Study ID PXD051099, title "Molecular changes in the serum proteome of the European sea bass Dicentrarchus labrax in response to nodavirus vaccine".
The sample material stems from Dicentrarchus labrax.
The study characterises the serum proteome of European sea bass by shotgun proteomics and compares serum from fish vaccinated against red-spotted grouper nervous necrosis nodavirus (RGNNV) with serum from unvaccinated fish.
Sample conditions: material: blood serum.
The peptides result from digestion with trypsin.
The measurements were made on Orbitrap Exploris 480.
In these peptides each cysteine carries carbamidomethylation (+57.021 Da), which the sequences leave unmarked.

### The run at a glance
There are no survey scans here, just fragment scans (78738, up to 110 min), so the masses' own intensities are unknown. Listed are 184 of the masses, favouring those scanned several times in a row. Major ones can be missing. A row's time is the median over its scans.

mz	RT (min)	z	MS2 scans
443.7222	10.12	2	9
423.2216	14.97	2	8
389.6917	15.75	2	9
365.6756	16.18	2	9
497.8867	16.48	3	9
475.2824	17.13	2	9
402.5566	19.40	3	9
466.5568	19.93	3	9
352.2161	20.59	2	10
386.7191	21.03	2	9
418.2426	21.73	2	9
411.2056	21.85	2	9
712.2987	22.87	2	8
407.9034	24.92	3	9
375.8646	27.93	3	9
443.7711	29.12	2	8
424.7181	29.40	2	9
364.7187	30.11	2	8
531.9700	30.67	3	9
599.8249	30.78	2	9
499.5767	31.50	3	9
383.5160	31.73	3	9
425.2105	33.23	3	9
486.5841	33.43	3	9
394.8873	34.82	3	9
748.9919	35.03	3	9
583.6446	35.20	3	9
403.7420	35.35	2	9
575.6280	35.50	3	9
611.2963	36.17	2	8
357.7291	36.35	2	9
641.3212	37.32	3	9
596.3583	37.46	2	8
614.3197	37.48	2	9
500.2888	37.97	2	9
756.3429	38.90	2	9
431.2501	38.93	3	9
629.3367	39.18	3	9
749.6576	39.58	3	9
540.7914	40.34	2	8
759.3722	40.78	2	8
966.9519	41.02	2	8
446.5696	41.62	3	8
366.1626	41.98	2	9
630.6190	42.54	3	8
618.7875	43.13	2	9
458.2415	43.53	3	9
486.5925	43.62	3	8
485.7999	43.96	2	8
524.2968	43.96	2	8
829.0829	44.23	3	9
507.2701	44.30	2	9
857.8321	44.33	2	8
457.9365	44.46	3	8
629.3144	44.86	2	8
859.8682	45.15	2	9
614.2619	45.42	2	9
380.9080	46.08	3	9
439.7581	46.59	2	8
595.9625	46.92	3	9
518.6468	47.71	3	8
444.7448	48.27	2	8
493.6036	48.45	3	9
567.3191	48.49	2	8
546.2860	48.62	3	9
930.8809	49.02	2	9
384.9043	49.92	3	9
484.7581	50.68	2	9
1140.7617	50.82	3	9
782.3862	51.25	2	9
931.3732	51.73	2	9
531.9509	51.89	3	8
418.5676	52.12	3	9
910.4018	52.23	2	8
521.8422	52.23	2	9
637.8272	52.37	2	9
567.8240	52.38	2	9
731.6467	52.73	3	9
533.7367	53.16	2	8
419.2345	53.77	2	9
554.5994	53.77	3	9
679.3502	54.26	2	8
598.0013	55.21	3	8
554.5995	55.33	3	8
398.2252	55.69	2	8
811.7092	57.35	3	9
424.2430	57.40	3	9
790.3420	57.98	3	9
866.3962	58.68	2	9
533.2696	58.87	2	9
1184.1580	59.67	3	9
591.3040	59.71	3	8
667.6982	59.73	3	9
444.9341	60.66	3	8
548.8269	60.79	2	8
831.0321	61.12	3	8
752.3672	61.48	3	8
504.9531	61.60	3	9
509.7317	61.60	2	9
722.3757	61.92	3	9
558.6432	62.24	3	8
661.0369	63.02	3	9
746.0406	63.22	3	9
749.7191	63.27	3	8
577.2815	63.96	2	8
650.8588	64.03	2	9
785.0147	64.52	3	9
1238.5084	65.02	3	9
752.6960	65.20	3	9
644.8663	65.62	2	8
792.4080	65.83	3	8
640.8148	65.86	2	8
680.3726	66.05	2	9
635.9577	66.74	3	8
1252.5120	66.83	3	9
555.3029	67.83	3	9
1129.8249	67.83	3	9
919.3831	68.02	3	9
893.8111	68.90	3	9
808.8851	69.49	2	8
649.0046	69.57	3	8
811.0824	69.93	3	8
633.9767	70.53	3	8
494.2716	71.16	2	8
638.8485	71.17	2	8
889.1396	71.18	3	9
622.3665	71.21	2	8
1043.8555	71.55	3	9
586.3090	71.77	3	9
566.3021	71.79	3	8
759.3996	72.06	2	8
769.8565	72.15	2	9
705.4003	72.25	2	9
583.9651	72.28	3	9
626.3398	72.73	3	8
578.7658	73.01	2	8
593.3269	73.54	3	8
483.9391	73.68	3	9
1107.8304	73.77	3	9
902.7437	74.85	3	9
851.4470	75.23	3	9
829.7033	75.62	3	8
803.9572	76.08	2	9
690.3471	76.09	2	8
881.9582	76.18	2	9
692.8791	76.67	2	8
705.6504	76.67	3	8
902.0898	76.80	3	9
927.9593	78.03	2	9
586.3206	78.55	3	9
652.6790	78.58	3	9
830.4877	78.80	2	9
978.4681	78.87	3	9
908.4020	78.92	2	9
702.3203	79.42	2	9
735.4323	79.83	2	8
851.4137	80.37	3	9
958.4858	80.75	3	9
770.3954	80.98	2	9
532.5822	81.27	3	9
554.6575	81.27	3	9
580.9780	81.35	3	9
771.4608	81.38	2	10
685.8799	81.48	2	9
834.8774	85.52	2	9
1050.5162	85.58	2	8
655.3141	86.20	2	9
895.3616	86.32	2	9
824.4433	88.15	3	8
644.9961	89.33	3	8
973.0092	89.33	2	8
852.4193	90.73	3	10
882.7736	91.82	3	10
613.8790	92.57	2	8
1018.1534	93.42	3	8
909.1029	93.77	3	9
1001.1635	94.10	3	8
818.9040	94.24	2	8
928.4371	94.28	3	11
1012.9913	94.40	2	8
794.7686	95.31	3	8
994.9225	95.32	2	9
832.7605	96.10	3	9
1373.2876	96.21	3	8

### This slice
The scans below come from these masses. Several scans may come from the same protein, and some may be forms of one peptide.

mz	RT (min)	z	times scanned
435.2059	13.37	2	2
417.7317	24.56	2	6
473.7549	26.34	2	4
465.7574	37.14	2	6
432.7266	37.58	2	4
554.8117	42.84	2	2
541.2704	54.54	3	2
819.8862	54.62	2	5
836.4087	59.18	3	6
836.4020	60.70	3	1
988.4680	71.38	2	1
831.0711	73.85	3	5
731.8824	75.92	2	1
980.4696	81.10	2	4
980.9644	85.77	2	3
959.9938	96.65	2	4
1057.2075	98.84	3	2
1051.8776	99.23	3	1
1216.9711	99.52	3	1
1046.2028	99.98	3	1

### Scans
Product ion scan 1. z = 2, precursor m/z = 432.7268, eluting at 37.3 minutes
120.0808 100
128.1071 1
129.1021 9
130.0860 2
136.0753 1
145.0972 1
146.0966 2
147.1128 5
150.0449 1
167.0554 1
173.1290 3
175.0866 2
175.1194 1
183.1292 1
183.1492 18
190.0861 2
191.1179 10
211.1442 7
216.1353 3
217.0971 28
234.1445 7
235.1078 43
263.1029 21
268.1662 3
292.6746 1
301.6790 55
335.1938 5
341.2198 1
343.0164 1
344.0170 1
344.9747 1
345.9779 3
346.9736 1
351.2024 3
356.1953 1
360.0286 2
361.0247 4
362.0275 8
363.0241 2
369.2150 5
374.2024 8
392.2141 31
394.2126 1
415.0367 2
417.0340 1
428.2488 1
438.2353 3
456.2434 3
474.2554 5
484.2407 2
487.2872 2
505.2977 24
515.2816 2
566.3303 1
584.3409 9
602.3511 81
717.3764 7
Candidate peptides:
- FDPLGTSK, 99%
Peak assignments:
ion	m/z
immonium F	120.0808
y6	602.3511
y6(2+)	301.6790
a2	235.1078
y4	392.2141
y5	505.2977
b2	263.1029
int(PL-CO)	183.1492
y6-H2O	584.3409
y1-H2O	129.1021
y4-H2O	374.2024
y7	717.3764
int(PL)	211.1442
y2	234.1445
y3	335.1938
int(PLGT)	369.2150
y1	147.1128
int(PLG)	268.1662
y2-H2O	216.1353
int(PLGTS)	456.2434
y5-H2O	487.2872
y1-NH3	130.0860
y6-H2O(2+)	292.6746

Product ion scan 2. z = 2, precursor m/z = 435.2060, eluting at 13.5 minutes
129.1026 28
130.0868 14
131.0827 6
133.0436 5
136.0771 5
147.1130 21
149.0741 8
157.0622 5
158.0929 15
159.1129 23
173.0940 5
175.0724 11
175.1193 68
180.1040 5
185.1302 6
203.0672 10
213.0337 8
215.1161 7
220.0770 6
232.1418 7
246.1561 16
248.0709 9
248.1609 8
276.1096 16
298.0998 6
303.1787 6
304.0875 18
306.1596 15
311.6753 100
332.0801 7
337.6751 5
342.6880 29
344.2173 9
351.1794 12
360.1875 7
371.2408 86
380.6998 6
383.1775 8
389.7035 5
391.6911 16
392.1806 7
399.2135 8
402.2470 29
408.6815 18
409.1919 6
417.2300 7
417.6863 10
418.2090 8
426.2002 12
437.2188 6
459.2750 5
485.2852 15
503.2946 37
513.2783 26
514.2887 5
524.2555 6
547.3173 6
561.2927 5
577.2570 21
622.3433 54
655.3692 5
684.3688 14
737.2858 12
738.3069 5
Candidate peptides:
- CSYRGAR, 85%
- CYSRAGR, 5%
Different peptides fit this precursor.
Peak assignments (first sequence):
ion	m/z
y5(2+)	311.6753
y1	175.1193
y5	622.3433
y2	246.1561
y1-NH3	158.0929
precursor-H2O(2+)	426.2002
b2	248.0709
a2	220.0770
y3	303.1787
a1	133.0436
y4	459.2750
immonium Y	136.0771

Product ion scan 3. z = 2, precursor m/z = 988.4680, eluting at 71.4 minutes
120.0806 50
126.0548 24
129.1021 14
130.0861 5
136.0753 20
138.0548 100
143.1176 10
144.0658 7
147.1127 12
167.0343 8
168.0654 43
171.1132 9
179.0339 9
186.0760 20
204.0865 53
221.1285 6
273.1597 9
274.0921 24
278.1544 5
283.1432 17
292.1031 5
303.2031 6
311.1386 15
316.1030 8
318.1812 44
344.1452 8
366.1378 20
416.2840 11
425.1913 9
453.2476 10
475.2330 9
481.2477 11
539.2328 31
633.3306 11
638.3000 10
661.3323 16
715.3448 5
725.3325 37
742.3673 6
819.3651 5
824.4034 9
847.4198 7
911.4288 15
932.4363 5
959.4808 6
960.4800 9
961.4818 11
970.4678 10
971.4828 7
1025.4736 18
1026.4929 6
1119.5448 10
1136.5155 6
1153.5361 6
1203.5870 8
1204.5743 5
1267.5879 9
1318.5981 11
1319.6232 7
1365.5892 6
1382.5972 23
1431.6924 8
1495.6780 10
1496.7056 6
Candidate peptides:
- GIFYLDNQNSVSVNM(+15.99)MK, 90%
- GIFYLDNQNSVSVNMM(+15.99)K, 5%
Positional isomers that this scan does not fully resolve.
Peak assignments (first sequence):
ion	m/z
immonium F	120.0806
b3	318.1812
y6	725.3325
y4	539.2328
y12	1382.5972
immonium Y	136.0753
y9	1025.4736
y6-CH4SO	661.3323
y8	911.4288
y1-H2O	129.1021
y1	147.1127
b4	481.2477
y9-CH4SO	961.4818
a2	143.1176
y5	638.3000
a4	453.2476
y13	1495.6780
y4-CH4SO	475.2330
y7	824.4034
b2	171.1132
y11	1267.5879
y3	425.1913
y13-CH4SO	1431.6924
y11-CH4SO	1203.5870
y10	1153.5361
y12-NH3	1365.5892
y10-NH3	1136.5155
y1-NH3	130.0861
y2	278.1544

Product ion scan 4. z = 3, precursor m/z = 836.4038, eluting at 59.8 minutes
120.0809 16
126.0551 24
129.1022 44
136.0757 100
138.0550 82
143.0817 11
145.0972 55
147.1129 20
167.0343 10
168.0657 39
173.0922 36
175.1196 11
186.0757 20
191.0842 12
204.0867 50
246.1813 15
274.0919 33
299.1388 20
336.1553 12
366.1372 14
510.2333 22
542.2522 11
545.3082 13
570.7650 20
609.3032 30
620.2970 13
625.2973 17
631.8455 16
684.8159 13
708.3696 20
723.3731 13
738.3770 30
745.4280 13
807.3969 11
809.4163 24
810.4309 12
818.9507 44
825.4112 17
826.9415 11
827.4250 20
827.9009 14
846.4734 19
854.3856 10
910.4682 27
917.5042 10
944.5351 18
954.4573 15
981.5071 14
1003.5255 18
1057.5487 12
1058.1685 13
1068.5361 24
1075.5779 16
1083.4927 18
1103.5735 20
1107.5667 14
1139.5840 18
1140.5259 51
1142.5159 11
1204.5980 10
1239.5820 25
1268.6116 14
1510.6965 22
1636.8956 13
Candidate peptides:
- HASTVELSEEGVEASATTVVTSM(+15.99)R, 99%
Peak assignments:
ion	m/z
b11	1140.5259
y5	609.3032
b7	738.3770
y8	910.4682
b12	1239.5820
y7	809.4163
y10	1068.5361
y4	510.2333
b11(2+)	570.7650
y6	708.3696
y8-CH4SO	846.4734
b10	1083.4927
y11	1139.5840
b6	625.2973
b8	825.4112
y11-CH4SO	1075.5779
b9	954.4573
y9	981.5071
y12	1268.6116
b12(2+)	620.2970
y5-CH4SO	545.3082
b13(2+)	684.8159
y1	175.1196
b10(2+)	542.2522
b8-H2O	807.3969
y9-CH4SO	917.5042

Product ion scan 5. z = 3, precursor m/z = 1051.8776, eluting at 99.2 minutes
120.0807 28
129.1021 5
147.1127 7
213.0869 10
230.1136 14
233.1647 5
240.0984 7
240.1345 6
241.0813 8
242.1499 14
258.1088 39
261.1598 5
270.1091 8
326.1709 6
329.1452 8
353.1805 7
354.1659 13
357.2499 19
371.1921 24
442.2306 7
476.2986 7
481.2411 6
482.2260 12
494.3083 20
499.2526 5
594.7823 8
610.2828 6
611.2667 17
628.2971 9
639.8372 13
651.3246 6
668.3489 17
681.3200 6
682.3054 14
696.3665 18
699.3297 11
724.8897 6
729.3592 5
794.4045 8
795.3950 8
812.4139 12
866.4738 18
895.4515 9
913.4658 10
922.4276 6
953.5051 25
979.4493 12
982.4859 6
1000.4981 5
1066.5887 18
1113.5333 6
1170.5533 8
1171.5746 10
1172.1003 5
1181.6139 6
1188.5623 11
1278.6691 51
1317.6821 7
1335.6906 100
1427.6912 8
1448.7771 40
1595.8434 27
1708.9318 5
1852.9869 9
Candidate peptides:
- QELQEALTSMGLGSLFLGPDLSGISDHPLK, 99%
Peak assignments:
ion	m/z
y13	1335.6906
y12	1278.6691
y14	1448.7771
b2	258.1088
immonium F	120.0807
y15	1595.8434
y9	953.5051
b3	371.1921
y4	494.3083
y3	357.2499
y6	696.3665
y8	866.4738
y10	1066.5887
y13(2+)	668.3489
b5-NH3	611.2667
int(LQ)	242.1499
b6-NH3	682.3054
a2	230.1136
b3-NH3	354.1659
y12(2+)	639.8372
b4-NH3	482.2260
b7	812.4139
b6	699.3297
b11	1188.5623
int(PD)	213.0869
b8	913.4658
y18	1852.9869
b8-H2O	895.4515
b5	628.2971
b2-NH3	241.0813
b7-NH3	795.3950
int(QEA)	329.1452
b11-H2O	1170.5533
b7-H2O	794.4045
int(GPD)	270.1091
b14-H2O	1427.6912
b3-H2O	353.1805
b2-H2O	240.0984
y13-H2O	1317.6821
y1	147.1127
int(LQEA)	442.2306
y4-H2O	476.2986
y11	1181.6139
b9-H2O	982.4859
b5-H2O	610.2828
y14(2+)	724.8897
b10-H2O	1113.5333
b4-H2O	481.2411
int(PDL)	326.1709
b6-H2O	681.3200
int(LF-CO)	233.1647
y16	1708.9318
b4	499.2526
y1-H2O	129.1021
int(LF)	261.1598
b9	1000.4981

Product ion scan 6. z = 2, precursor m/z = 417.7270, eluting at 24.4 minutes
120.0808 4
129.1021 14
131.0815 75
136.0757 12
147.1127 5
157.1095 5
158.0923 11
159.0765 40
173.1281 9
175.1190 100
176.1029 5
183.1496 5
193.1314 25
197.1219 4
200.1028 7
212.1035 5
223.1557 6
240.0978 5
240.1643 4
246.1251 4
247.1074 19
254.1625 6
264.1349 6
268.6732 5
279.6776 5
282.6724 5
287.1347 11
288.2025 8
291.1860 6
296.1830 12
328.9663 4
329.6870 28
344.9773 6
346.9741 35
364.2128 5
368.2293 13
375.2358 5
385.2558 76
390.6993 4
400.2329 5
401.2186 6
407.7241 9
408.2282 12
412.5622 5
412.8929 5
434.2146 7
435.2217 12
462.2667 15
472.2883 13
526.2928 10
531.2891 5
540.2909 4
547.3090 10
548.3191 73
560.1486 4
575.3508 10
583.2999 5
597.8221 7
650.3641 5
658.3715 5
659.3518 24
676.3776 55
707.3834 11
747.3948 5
Candidate peptides:
- SAQYPLR, 98%
Peak assignments:
ion	m/z
y1	175.1190
y3	385.2558
a2	131.0815
y4	548.3191
y5	676.3776
b2	159.0765
y5-NH3	659.3518
y3-NH3	368.2293
immonium Y	136.0757
y1-NH3	158.0923
b3	287.1347
y2	288.2025
int(AQ)	200.1028
y1-H2O	157.1095
y4-NH3	531.2891

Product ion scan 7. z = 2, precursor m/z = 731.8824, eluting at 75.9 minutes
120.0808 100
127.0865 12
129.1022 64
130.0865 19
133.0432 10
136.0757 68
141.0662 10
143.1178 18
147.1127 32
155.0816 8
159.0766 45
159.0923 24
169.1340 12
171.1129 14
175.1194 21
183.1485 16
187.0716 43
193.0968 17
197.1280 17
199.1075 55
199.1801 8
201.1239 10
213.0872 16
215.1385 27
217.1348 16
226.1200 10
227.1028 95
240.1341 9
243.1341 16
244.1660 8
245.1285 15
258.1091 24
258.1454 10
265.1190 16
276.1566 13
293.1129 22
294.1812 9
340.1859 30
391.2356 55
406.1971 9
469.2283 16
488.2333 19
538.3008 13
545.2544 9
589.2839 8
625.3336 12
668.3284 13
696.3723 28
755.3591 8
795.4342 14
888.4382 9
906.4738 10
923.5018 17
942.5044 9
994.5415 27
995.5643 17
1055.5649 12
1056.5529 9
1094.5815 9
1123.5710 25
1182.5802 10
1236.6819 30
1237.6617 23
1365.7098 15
Candidate peptides:
- PELEAQVASFPFK, 99%
Peak assignments:
ion	m/z
immonium F	120.0808
b2	227.1028
y1-H2O	129.1022
y3	391.2356
a2	199.1075
int(AS)	159.0766
y1	147.1127
y11	1236.6819
b3	340.1859
y6	696.3723
y9	994.5415
int(EL-CO)	215.1385
y10	1123.5710
y1-NH3	130.0865
int(VA-CO)	143.1178
y8	923.5018
b4	469.2283
int(EL)	243.1341
int(FP-CO)	217.1348
y12	1365.7098
int(FP)	245.1285
int(VA)	171.1129
y7	795.4342
y4	538.3008
b6	668.3284
y5	625.3336
int(AS-H2O)	141.0662
int(VAS)	258.1454
y8-NH3	906.4738
int(VAS-H2O)	240.1341
y2	294.1812

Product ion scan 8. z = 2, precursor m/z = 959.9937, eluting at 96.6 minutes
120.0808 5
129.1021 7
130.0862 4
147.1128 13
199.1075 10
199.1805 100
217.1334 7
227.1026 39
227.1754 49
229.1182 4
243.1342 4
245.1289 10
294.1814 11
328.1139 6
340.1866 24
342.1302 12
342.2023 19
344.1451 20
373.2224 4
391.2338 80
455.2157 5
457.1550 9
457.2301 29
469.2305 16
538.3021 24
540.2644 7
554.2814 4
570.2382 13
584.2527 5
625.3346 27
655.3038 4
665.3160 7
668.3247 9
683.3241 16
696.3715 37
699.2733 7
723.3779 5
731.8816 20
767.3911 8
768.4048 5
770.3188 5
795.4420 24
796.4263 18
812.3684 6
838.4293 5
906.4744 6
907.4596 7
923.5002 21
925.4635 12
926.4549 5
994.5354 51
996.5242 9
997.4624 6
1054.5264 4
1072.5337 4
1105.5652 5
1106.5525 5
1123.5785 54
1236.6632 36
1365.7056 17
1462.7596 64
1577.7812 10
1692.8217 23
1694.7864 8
Relative to scan 7, this peptide measures about 456.22 Da heavier. Recurring here: scan 7's y5, y6, y7, y8, y9, y10, y11 and y12. Moved by the same mass: that scan's b2 to 683.3241 (b6 here).
Candidate peptides:
- LLDDPELEAQVASFPFK, 99%
Peak assignments:
ion	m/z
a2	199.1805
y3	391.2338
y13	1462.7596
y10	1123.5785
y9	994.5354
b2	227.1754
int(PE)	227.1026
y6	696.3715
y11	1236.6632
b4	457.2301
y5	625.3346
y7	795.4420
int(PEL)	340.1866
y4	538.3021
y15	1692.8217
y8	923.5002
int(LDD)	344.1451
y13(2+)	731.8816
b3	342.2023
y12	1365.7056
int(PELE)	469.2305
b6	683.3241
y1	147.1128
int(DPE)	342.1302
y2	294.1814
int(FP)	245.1289
int(PE-CO)	199.1075
y14	1577.7812
int(PELEAQ)	668.3247
int(DDPE)	457.1550
y1-H2O	129.1021
int(FP-CO)	217.1334
int(PELEA)	540.2644
b6-H2O	665.3160
y8-NH3	906.4744
int(DDP)	328.1139
immonium F	120.0808
int(DPEL)	455.2157
y10-H2O	1105.5652
int(LD)	229.1182
y3-H2O	373.2224
b5	554.2814
int(EL)	243.1342
y1-NH3	130.0862

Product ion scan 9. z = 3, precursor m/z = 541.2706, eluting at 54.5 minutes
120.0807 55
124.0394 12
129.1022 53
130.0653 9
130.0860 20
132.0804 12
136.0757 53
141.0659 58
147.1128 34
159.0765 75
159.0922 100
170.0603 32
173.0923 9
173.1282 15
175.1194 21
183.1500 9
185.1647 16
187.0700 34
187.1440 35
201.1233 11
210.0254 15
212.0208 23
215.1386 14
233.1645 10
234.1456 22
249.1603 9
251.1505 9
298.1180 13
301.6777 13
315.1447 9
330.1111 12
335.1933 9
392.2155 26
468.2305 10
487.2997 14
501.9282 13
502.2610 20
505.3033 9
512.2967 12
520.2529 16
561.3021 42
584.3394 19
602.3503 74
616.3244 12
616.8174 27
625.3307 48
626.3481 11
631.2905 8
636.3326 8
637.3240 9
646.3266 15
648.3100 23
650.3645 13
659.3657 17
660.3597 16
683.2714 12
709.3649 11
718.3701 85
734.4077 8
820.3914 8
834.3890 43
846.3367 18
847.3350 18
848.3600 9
Against scan 1, this peptide measures about 757.35 Da heavier. Recurring here: that scan's y1, y2, y3, y4, y5, y6 and y6(2+).
Candidate peptides:
- GEWQTRFDPLGTSK, 99%
Peak assignments:
ion	m/z
y3-H2O(2+)	159.0922
y12(2+)	718.3701
a2	159.0765
y6	602.3503
immonium F	120.0807
y1-H2O	129.1022
y11(2+)	625.3307
y10(2+)	561.3021
b2	187.0700
y1	147.1128
y11-NH3(2+)	616.8174
y4	392.2155
y2	234.1456
y1-NH3	130.0860
y9-NH3(2+)	502.2610
y6-H2O	584.3394
int(TRFD)	520.2529
y6(2+)	301.6777
y11-H2O(2+)	616.3244
y12-H2O(2+)	709.3649
y5	505.3033
int(WQ)	315.1447
y3	335.1933

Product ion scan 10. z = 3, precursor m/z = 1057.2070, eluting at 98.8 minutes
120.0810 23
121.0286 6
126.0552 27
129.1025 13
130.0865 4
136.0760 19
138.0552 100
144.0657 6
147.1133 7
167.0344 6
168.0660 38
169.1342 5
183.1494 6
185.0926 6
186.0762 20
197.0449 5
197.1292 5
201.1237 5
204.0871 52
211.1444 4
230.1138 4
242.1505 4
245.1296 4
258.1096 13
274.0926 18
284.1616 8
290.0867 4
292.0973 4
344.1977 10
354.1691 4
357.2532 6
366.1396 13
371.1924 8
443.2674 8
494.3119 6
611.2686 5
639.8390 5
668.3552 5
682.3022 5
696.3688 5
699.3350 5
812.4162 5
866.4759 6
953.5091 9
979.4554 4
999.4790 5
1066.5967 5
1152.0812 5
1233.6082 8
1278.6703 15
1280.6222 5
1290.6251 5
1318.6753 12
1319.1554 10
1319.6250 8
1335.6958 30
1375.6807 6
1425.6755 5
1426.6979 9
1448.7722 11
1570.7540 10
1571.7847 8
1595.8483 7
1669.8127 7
Relative to scan 5, this peptide measures about 15.99 Da heavier. Shared peaks include that scan's y9, y10, y12, y12(2+), y13, y13(2+), y14 and y15.
Candidate peptides:
- QELQEALTSM(+15.99)GLGSLFLGPDLSGISDHPLK, 99%
Peak assignments:
ion	m/z
y13	1335.6958
immonium F	120.0810
y12	1278.6703
y1-H2O	129.1025
b2	258.1096
y13-NH3	1318.6753
y14	1448.7722
y9	953.5091
b3	371.1924
y15	1595.8483
y1	147.1133
y4	494.3119
y3	357.2532
y8	866.4759
b5-NH3	611.2686
b6-NH3	682.3022
y6	696.3688
b7	812.4162
y12(2+)	639.8390
y10	1066.5967
y13(2+)	668.3552
b6	699.3350
a2	230.1138
b3-NH3	354.1691
y1-NH3	130.0865
int(SM(+15.99)G)	292.0973

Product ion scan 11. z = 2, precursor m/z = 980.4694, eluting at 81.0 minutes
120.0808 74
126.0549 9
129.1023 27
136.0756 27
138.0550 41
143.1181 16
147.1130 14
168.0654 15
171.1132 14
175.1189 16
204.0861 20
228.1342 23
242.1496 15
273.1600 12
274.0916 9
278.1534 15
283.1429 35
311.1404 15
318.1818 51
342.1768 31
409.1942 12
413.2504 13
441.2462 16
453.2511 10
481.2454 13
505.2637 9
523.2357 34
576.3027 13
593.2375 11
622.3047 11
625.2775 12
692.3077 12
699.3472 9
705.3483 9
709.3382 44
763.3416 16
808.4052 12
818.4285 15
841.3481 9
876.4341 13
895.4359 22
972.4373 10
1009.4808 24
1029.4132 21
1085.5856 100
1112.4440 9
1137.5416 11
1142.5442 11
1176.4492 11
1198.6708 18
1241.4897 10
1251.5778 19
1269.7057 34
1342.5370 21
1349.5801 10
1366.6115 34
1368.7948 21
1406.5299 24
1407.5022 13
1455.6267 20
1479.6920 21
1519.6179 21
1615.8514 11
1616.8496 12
Compared with scan 3, the neutral mass is about 16.00 Da lighter. Recurring here: scan 3's b2, b3, b4, y1 and y2. Moved by the same mass: that scan's y3 to 409.1942, y4 to 523.2357, y5 to 622.3047, y6 to 709.3382, y7 to 808.4052.
Candidate peptides:
- GIFYLDNQNSVSVNMMK, 99%
Peak assignments:
ion	m/z
immonium F	120.0808
b3	318.1818
y6	709.3382
y12	1366.6115
y4	523.2357
y1-H2O	129.1023
immonium Y	136.0756
y9	1009.4808
y8	895.4359
y13	1479.6920
a2	143.1181
y2	278.1534
b2	171.1132
y1	147.1130
b4	481.2454
y7	808.4052
y6-NH3	692.3077
y3	409.1942
y5	622.3047
y10	1137.5416
a4	453.2511
y12-NH3	1349.5801

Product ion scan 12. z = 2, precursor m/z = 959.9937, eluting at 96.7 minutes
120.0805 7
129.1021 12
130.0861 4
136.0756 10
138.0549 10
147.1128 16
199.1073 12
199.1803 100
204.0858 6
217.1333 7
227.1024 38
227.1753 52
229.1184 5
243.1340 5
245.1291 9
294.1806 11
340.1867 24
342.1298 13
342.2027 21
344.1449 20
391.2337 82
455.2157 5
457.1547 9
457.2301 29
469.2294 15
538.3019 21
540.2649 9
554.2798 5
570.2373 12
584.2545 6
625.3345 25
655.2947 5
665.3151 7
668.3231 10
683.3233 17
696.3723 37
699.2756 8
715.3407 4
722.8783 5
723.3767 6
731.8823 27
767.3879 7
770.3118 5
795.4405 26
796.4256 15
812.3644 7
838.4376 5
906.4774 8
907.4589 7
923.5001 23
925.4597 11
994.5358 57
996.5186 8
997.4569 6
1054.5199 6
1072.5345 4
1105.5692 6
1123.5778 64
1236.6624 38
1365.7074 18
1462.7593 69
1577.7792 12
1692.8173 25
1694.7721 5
The same precursor as scan 8 and at about the same time. The peaks in common include that scan's y9, y10, y11, y12, y13, y13(2+), y14 and y15.
Candidate peptides:
- LLDDPELEAQVASFPFK, 99%
Peak assignments:
ion	m/z
a2	199.1803
y3	391.2337
y13	1462.7593
y10	1123.5778
y9	994.5358
b2	227.1753
int(PE)	227.1024
y11	1236.6624
y6	696.3723
b4	457.2301
y13(2+)	731.8823
y7	795.4405
y15	1692.8173
y5	625.3345
int(PEL)	340.1867
y8	923.5001
b3	342.2027
y4	538.3019
int(LDD)	344.1449
y12	1365.7074
b6	683.3233
y1	147.1128
int(PELE)	469.2294
int(DPE)	342.1298
int(PE-CO)	199.1073
y14	1577.7792
y1-H2O	129.1021
b8	925.4597
y2	294.1806
int(PELEAQ)	668.3231
int(DDPE)	457.1547
int(FP)	245.1291
int(PELEA)	540.2649
y8-NH3	906.4774
int(FP-CO)	217.1333
b6-H2O	665.3151
immonium F	120.0805
y10-H2O	1105.5692
y13-H2O(2+)+i	723.3767
y13-H2O(2+)	722.8783
int(LD)	229.1184
int(EL)	243.1340
int(DPEL)	455.2157
b5	554.2798
y1-NH3	130.0861

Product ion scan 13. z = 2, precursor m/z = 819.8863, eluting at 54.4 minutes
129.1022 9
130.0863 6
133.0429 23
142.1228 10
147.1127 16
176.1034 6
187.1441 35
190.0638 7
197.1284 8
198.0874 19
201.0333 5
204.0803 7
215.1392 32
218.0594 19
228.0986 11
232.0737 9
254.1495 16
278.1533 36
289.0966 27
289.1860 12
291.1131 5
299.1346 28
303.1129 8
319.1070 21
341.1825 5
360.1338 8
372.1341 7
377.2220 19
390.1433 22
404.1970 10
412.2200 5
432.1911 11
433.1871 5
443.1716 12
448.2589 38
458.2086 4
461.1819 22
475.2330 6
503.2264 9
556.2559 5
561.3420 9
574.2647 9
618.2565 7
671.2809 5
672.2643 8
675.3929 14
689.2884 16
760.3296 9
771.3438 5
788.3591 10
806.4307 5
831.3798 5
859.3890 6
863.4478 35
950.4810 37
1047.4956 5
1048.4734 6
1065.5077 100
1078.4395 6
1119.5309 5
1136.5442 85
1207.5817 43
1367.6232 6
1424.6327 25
Candidate peptides: unidentified

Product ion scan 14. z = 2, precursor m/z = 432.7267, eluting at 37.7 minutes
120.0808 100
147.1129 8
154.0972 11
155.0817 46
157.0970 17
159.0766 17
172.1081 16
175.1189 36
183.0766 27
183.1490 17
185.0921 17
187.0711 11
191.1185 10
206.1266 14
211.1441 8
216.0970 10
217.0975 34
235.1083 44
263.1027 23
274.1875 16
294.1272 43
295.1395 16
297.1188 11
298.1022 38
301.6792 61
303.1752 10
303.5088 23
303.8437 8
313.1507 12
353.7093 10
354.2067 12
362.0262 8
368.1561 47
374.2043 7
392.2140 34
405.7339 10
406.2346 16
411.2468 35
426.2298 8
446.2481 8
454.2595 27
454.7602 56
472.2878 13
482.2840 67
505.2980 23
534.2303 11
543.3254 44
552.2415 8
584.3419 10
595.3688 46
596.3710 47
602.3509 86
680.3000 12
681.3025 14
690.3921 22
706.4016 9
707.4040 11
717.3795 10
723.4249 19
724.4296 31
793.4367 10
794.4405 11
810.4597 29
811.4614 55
The same precursor as scan 1 and at about the same time. Shared peaks include scan 1's b2, y1, y4, y5, y6, y6(2+) and y7.
Candidate peptides:
- FDPLGTSK, 99%
Peak assignments:
ion	m/z
immonium F	120.0808
y6	602.3509
y6(2+)	301.6792
a2	235.1083
y4	392.2140
y5	505.2980
b2	263.1027
y7	717.3795
y6-H2O	584.3419
y1	147.1129
y4-H2O	374.2043

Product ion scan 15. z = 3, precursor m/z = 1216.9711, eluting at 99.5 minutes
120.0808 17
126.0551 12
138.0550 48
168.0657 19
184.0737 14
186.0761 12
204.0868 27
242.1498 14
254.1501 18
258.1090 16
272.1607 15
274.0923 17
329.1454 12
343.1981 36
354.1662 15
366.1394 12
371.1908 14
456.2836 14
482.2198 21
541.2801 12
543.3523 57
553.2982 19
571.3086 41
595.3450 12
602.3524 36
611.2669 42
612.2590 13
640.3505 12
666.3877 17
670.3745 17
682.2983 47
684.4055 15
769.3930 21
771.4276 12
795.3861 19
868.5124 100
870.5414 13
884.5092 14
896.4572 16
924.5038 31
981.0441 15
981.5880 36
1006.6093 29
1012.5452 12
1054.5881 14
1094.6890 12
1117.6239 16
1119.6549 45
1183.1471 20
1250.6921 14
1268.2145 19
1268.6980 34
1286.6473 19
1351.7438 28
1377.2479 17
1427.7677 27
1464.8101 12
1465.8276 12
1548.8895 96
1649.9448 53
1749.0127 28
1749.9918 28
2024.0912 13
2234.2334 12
Candidate peptides:
- (-17.03)-QELQEALTSMGLGSLFLGPDLSGISDHPLKVTGVR, 90%
Peak assignments:
ion	m/z
b6	682.2983
b5	611.2669
y18(2+)	924.5038
y9	1006.6093
y28(2+)	1427.7677
b4	482.2198
y23(2+)	1183.1471
y25(2+)	1268.2145
b7	795.3861
y27(2+)	1377.2479
immonium F	120.0808
b3	354.1662
y19(2+)	981.0441
int(ELQ)	371.1908
y20(2+)	1054.5881
y14	1465.8276
int(QEA)	329.1454
Further peaks fit a co-eluting peptide: VPVMNVEVSTFTIPLPDFSLITMPALHVPSALSK, 3+, precursor 1217.66. Ions: b5 541.2801, y6 602.3524, b6 640.3505, b7 769.3930, y11 1119.6549, y12 1250.6921, y13 1351.7438, y19 2024.0912, y21 2234.2334

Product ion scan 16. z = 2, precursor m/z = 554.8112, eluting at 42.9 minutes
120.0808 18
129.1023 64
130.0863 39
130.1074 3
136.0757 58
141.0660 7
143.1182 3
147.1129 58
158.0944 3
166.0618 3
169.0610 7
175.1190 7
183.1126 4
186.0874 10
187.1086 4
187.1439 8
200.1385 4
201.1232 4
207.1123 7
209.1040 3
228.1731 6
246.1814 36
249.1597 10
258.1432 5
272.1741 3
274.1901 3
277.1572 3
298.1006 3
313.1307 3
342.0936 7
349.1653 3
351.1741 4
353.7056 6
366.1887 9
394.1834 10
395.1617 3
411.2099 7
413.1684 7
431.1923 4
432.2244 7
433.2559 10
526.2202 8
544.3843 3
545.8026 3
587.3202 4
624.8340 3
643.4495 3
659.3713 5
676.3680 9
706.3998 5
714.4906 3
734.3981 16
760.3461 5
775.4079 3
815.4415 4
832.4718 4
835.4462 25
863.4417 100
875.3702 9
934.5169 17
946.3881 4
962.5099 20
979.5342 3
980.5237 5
Candidate peptides:
- YLRPGFEVK, 99%
Peak assignments:
ion	m/z
b7	863.4417
y1-H2O	129.1023
y1	147.1129
immonium Y	136.0757
y1-NH3	130.0863
y2	246.1814
a7	835.4462
b8	962.5099
immonium F	120.0808
a8	934.5169
b6	734.3981
b3	433.2559
a2	249.1597
y6	676.3680
b7(2+)	432.2244
y2-H2O	228.1731
a6	706.3998
int(PGFE)	431.1923
y7	832.4718
y7-NH3	815.4415
precursor-H2O(2+)	545.8026
b2	277.1572
y1-H2O+i	130.1074

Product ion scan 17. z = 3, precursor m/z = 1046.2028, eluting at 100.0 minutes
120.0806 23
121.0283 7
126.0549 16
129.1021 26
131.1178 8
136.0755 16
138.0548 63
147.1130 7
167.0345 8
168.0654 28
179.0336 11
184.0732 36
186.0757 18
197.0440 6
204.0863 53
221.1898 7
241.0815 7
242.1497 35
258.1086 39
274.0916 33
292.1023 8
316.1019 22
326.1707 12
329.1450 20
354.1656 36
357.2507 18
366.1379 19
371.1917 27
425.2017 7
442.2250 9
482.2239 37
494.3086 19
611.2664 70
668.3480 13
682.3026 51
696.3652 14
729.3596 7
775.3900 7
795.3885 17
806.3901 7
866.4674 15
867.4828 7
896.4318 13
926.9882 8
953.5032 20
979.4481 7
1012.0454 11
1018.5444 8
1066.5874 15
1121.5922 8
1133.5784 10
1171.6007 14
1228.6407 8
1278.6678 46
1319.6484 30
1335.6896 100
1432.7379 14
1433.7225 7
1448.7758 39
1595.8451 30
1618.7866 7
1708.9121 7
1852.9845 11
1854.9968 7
Compared with scan 5, the neutral mass is about 17.02 Da lighter. The peaks in common include scan 5's y10, y12, y13, y13(2+), y14, y15, y16 and y18. Shifted by that mass: scan 5's b2 to 241.0815, b3 to 354.1656, b4 to 482.2239, b5 to 611.2664, b6 to 682.3026.
Candidate peptides:
- (-17.03)-QELQEALTSMGLGSLFLGPDLSGISDHPLK, 99%
Peak assignments:
ion	m/z
y13	1335.6896
b5	611.2664
b6	682.3026
y12	1278.6678
int(QE)	258.1086
y14	1448.7758
b4	482.2239
b3	354.1656
int(LQ)	242.1497
y15	1595.8451
int(ELQ)	371.1917
y1-H2O	129.1021
immonium F	120.0806
int(QEA)	329.1450
y9	953.5032
y4	494.3086
y3	357.2507
b7	795.3885
y8	866.4674
y10	1066.5874
y6	696.3652
y23(2+)	1171.6007
y13(2+)	668.3480
b8	896.4318
a3	326.1707
y18	1852.9845
y20(2+)	1012.0454
y18(2+)	926.9882
y16	1708.9121
b2	241.0815
y1	147.1130

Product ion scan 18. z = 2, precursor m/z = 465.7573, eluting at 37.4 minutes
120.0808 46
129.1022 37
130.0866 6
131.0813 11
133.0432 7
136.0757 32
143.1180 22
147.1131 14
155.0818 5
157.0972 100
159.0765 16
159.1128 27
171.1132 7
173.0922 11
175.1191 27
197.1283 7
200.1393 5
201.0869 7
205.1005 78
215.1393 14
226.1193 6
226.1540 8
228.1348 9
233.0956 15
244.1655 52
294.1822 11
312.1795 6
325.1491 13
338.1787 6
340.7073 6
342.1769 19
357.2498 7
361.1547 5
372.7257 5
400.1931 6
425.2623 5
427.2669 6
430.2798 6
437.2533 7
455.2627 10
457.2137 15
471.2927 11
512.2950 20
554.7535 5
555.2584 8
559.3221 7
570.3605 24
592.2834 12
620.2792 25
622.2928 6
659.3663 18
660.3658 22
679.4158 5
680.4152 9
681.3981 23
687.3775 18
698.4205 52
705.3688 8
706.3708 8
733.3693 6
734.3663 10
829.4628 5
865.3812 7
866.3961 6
Candidate peptides:
- TMQVNLPK, 99%
Peak assignments:
ion	m/z
a2	205.1005
y6	698.4205
y2	244.1655
y1-H2O	129.1022
y5	570.3605
y6-NH3	681.3981
int(QVN)	342.1769
b2	233.0956
y1	147.1131
y4	471.2927
int(QVNL)	455.2627
y2-H2O	226.1540
y3	357.2498
y1-NH3	130.0866
y7	829.4628
b3	361.1547

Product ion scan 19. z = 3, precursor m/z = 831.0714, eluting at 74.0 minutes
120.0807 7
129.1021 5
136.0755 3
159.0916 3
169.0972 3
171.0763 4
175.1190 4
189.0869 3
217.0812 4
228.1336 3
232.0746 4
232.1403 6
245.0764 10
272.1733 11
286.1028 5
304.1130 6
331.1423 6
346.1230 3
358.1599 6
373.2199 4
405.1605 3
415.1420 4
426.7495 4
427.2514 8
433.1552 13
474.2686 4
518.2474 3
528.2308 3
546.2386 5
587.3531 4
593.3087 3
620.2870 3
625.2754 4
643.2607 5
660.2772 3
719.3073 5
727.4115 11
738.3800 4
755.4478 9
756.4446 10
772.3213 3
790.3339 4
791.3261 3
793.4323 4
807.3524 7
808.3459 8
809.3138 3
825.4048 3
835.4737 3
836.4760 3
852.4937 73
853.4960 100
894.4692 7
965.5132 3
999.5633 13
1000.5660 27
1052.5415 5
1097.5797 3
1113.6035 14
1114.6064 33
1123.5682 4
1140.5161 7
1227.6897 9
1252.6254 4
Compared with scan 4, the neutral mass is about 16.00 Da lighter. Recurring here: that scan's b7, b8, b11, b12(2+) and y1. Shifted by that mass: that scan's y5 to 593.3087, y7 to 793.4323, y8 to 894.4692, y9 to 965.5132, y10 to 1052.5415.
Candidate peptides:
- HASTVELSEEGVEASATTVVTSMR, 90%
Peak assignments:
ion	m/z
b11	1140.5161
y8	894.4692
y10	1052.5415
y1	175.1190
b7	738.3800
y11	1123.5682
y12	1252.6254
y7	793.4323
y5	593.3087
y9	965.5132
b8	825.4048
b12(2+)	620.2870
Further peaks fit a co-eluting peptide: STDELNFPPALTTPR, 2+, precursor 829.92. Ions: b2 189.0869, y2 272.1733, b3 304.1130, y3 373.2199, b4 433.1552, y4 474.2686, b5 546.2386, y5 587.3531, b7 807.3524, y8 852.4937, y9 999.5633, y10 1113.6035

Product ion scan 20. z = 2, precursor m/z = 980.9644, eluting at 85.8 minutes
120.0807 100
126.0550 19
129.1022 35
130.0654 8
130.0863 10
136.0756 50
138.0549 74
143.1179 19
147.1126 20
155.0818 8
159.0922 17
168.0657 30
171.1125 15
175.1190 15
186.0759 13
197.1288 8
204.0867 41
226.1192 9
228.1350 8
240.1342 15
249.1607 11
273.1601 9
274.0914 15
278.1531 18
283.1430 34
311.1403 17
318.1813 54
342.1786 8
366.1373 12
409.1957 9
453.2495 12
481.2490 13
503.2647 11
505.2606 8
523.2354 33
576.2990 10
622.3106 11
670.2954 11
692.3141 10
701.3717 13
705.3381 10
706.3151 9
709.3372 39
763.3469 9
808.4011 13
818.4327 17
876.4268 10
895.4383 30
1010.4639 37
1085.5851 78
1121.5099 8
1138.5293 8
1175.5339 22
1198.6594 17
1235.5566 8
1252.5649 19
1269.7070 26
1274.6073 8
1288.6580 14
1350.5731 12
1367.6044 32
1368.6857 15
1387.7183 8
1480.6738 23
Against scan 11, this peptide measures about 0.99 Da heavier. The peaks in common include that scan's y1, y2, y3, y4, y5, y6, y7 and y8. Shifted by that mass: that scan's y9 to 1010.4639, y10 to 1138.5293, y12 to 1367.6044, y13 to 1480.6738.
Candidate peptides:
- GIFYLDNQN(+0.98)SVSVNMMK, 99%
Peak assignments:
ion	m/z
immonium F	120.0807
b3	318.1813
immonium Y	136.0756
y6	709.3372
y9	1010.4639
y1-H2O	129.1022
int(FY-CO)	283.1430
y4	523.2354
y12	1367.6044
y8	895.4383
y13	1480.6738
y1	147.1126
a2	143.1179
y2	278.1531
int(FY)	311.1403
b2	171.1125
y7	808.4011
b4	481.2490
y12-NH3	1350.5731
a4	453.2495
y5	622.3106
y6-NH3	692.3141
y1-NH3	130.0863
y3	409.1957
y10	1138.5293
y10-NH3	1121.5099
b11-NH3	1235.5566

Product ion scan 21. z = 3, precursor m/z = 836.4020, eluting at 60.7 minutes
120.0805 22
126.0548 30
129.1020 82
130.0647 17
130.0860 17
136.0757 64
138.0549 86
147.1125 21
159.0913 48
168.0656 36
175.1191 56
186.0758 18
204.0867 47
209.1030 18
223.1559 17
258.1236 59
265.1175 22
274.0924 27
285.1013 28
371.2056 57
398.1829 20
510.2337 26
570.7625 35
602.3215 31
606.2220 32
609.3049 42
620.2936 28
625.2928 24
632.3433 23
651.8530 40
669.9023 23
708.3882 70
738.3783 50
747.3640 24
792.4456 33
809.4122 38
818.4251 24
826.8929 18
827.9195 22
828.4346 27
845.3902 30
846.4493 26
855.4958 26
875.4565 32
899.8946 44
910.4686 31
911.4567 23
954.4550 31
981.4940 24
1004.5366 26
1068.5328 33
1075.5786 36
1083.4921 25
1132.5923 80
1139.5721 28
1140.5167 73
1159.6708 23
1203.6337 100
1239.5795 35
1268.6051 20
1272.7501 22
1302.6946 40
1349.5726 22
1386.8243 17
The same precursor as scan 4. The peaks in common include that scan's y4, y5, y7, y8, y9, y10, y11 and y12.
Candidate peptides:
- HASTVELSEEGVEASATTVVTSM(+15.99)R, 99%
Peak assignments:
ion	m/z
b11	1140.5167
y1	175.1191
b7	738.3783
y5	609.3049
y7	809.4122
y11-CH4SO	1075.5786
b12	1239.5795
b11(2+)	570.7625
y10	1068.5328
y8	910.4686
b9	954.4550
b12(2+)	620.2936
y11	1139.5721
y10-CH4SO	1004.5366
y4	510.2337
b10	1083.4921
b6	625.2928
y9	981.4940
y12	1268.6051
b2	209.1030

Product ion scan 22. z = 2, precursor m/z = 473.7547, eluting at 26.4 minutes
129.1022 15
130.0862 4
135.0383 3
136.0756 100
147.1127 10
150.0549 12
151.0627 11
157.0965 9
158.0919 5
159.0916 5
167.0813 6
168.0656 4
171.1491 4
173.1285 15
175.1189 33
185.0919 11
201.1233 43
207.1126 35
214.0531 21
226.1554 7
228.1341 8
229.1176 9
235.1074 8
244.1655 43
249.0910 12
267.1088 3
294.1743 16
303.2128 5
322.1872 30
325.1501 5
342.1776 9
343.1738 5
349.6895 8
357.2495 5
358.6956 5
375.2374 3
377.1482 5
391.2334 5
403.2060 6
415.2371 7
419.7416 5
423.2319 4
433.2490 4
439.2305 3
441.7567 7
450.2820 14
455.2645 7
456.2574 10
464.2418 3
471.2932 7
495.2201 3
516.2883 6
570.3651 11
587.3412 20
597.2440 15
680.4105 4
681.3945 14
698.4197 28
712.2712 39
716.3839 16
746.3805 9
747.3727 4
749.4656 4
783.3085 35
Compared with scan 18, the neutral mass is about 15.99 Da heavier. Recurring here: that scan's y1, y2, y3, y4, y5 and y6. Moved by the same mass: that scan's b2 to 249.0910, b3 to 377.1482.
Candidate peptides:
- TM(+15.99)QVNLPK, 99%
Peak assignments:
ion	m/z
y2	244.1655
y6	698.4197
y1-H2O	129.1022
y6-NH3	681.3945
b2	249.0910
b2-CH4SO	185.0919
y5	570.3651
y1	147.1127
y4	471.2932
precursor-CH4SO(2+)	441.7567
y2-H2O	226.1554
y3	357.2495
y7-CH4SO(2+)	391.2334
b3	377.1482
y1-NH3	130.0862
y7(2+)	423.2319

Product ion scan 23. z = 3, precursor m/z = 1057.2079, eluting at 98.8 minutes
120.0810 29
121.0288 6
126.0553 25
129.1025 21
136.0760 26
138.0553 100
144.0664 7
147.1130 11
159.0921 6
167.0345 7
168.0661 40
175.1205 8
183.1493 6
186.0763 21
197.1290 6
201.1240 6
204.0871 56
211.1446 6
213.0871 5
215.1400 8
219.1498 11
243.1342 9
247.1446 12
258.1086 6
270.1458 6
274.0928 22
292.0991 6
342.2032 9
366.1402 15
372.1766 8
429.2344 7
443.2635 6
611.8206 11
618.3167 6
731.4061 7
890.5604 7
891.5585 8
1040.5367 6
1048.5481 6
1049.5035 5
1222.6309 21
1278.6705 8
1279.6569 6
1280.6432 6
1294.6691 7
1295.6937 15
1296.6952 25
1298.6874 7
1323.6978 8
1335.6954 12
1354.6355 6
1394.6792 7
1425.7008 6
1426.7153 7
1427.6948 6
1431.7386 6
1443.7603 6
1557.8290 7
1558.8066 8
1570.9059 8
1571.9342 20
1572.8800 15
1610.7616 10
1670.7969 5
Same precursor as scan 10 and at about the same time. Recurring here: that scan's b2, y1, y12 and y13.
Candidate peptides:
- QELQEALTSM(+15.99)GLGSLFLGPDLSGISDHPLK, 60%
- anything else, 40%
Peak assignments:
ion	m/z
immonium F	120.0810
y1-H2O	129.1025
y13	1335.6954
y1	147.1130
y12	1278.6705
b2	258.1086
y14-NH3	1431.7386

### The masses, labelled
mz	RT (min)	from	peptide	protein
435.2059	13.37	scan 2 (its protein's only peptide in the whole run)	CSYRGAR	esr2b (rests on one peptide)
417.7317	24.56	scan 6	SAQYPLR	serpinf2a
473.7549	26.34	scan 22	TM(+15.99)QVNLPK	serpinf2a
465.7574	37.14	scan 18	TMQVNLPK	serpinf2a
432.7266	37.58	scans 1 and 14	FDPLGTSK	serpinf2a
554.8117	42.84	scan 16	YLRPGFEVK	serpinf2a
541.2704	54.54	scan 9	GEWQTRFDPLGTSK	serpinf2a
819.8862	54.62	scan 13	unknown	-
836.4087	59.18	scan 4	HASTVELSEEGVEASATTVVTSM(+15.99)R	serpinf2a
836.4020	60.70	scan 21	HASTVELSEEGVEASATTVVTSM(+15.99)R	serpinf2a
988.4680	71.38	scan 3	GIFYLDNQNSVSVNM(+15.99)MK (site uncertain)	serpinf2a
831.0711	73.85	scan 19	HASTVELSEEGVEASATTVVTSMR	serpinf2a
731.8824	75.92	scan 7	PELEAQVASFPFK	serpinf2a
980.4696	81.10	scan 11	GIFYLDNQNSVSVNMMK	serpinf2a
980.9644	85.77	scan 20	GIFYLDNQN(+0.98)SVSVNMMK	serpinf2a
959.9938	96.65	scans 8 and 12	LLDDPELEAQVASFPFK	serpinf2a
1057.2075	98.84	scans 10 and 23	QELQEALTSM(+15.99)GLGSLFLGPDLSGISDHPLK	serpinf2a
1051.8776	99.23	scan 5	QELQEALTSMGLGSLFLGPDLSGISDHPLK	serpinf2a
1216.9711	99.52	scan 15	(-17.03)-QELQEALTSMGLGSLFLGPDLSGISDHPLKVTGVR	serpinf2a
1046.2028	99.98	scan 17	(-17.03)-QELQEALTSMGLGSLFLGPDLSGISDHPLK	serpinf2a

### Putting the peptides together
- Scans 1, 3, 4, 5, 6, 7, 8, 9, 10, 11, 12, 14, 15, 16, 17, 18, 19, 20, 21 and 22: 11 peptides of Serpin domain-containing protein (serpinf2a, A0A8C4DNB5). These scans cover residues 156-164, 223-277, 315-322 and 329-387 of its 489 residues. Scan 23 may belong here too.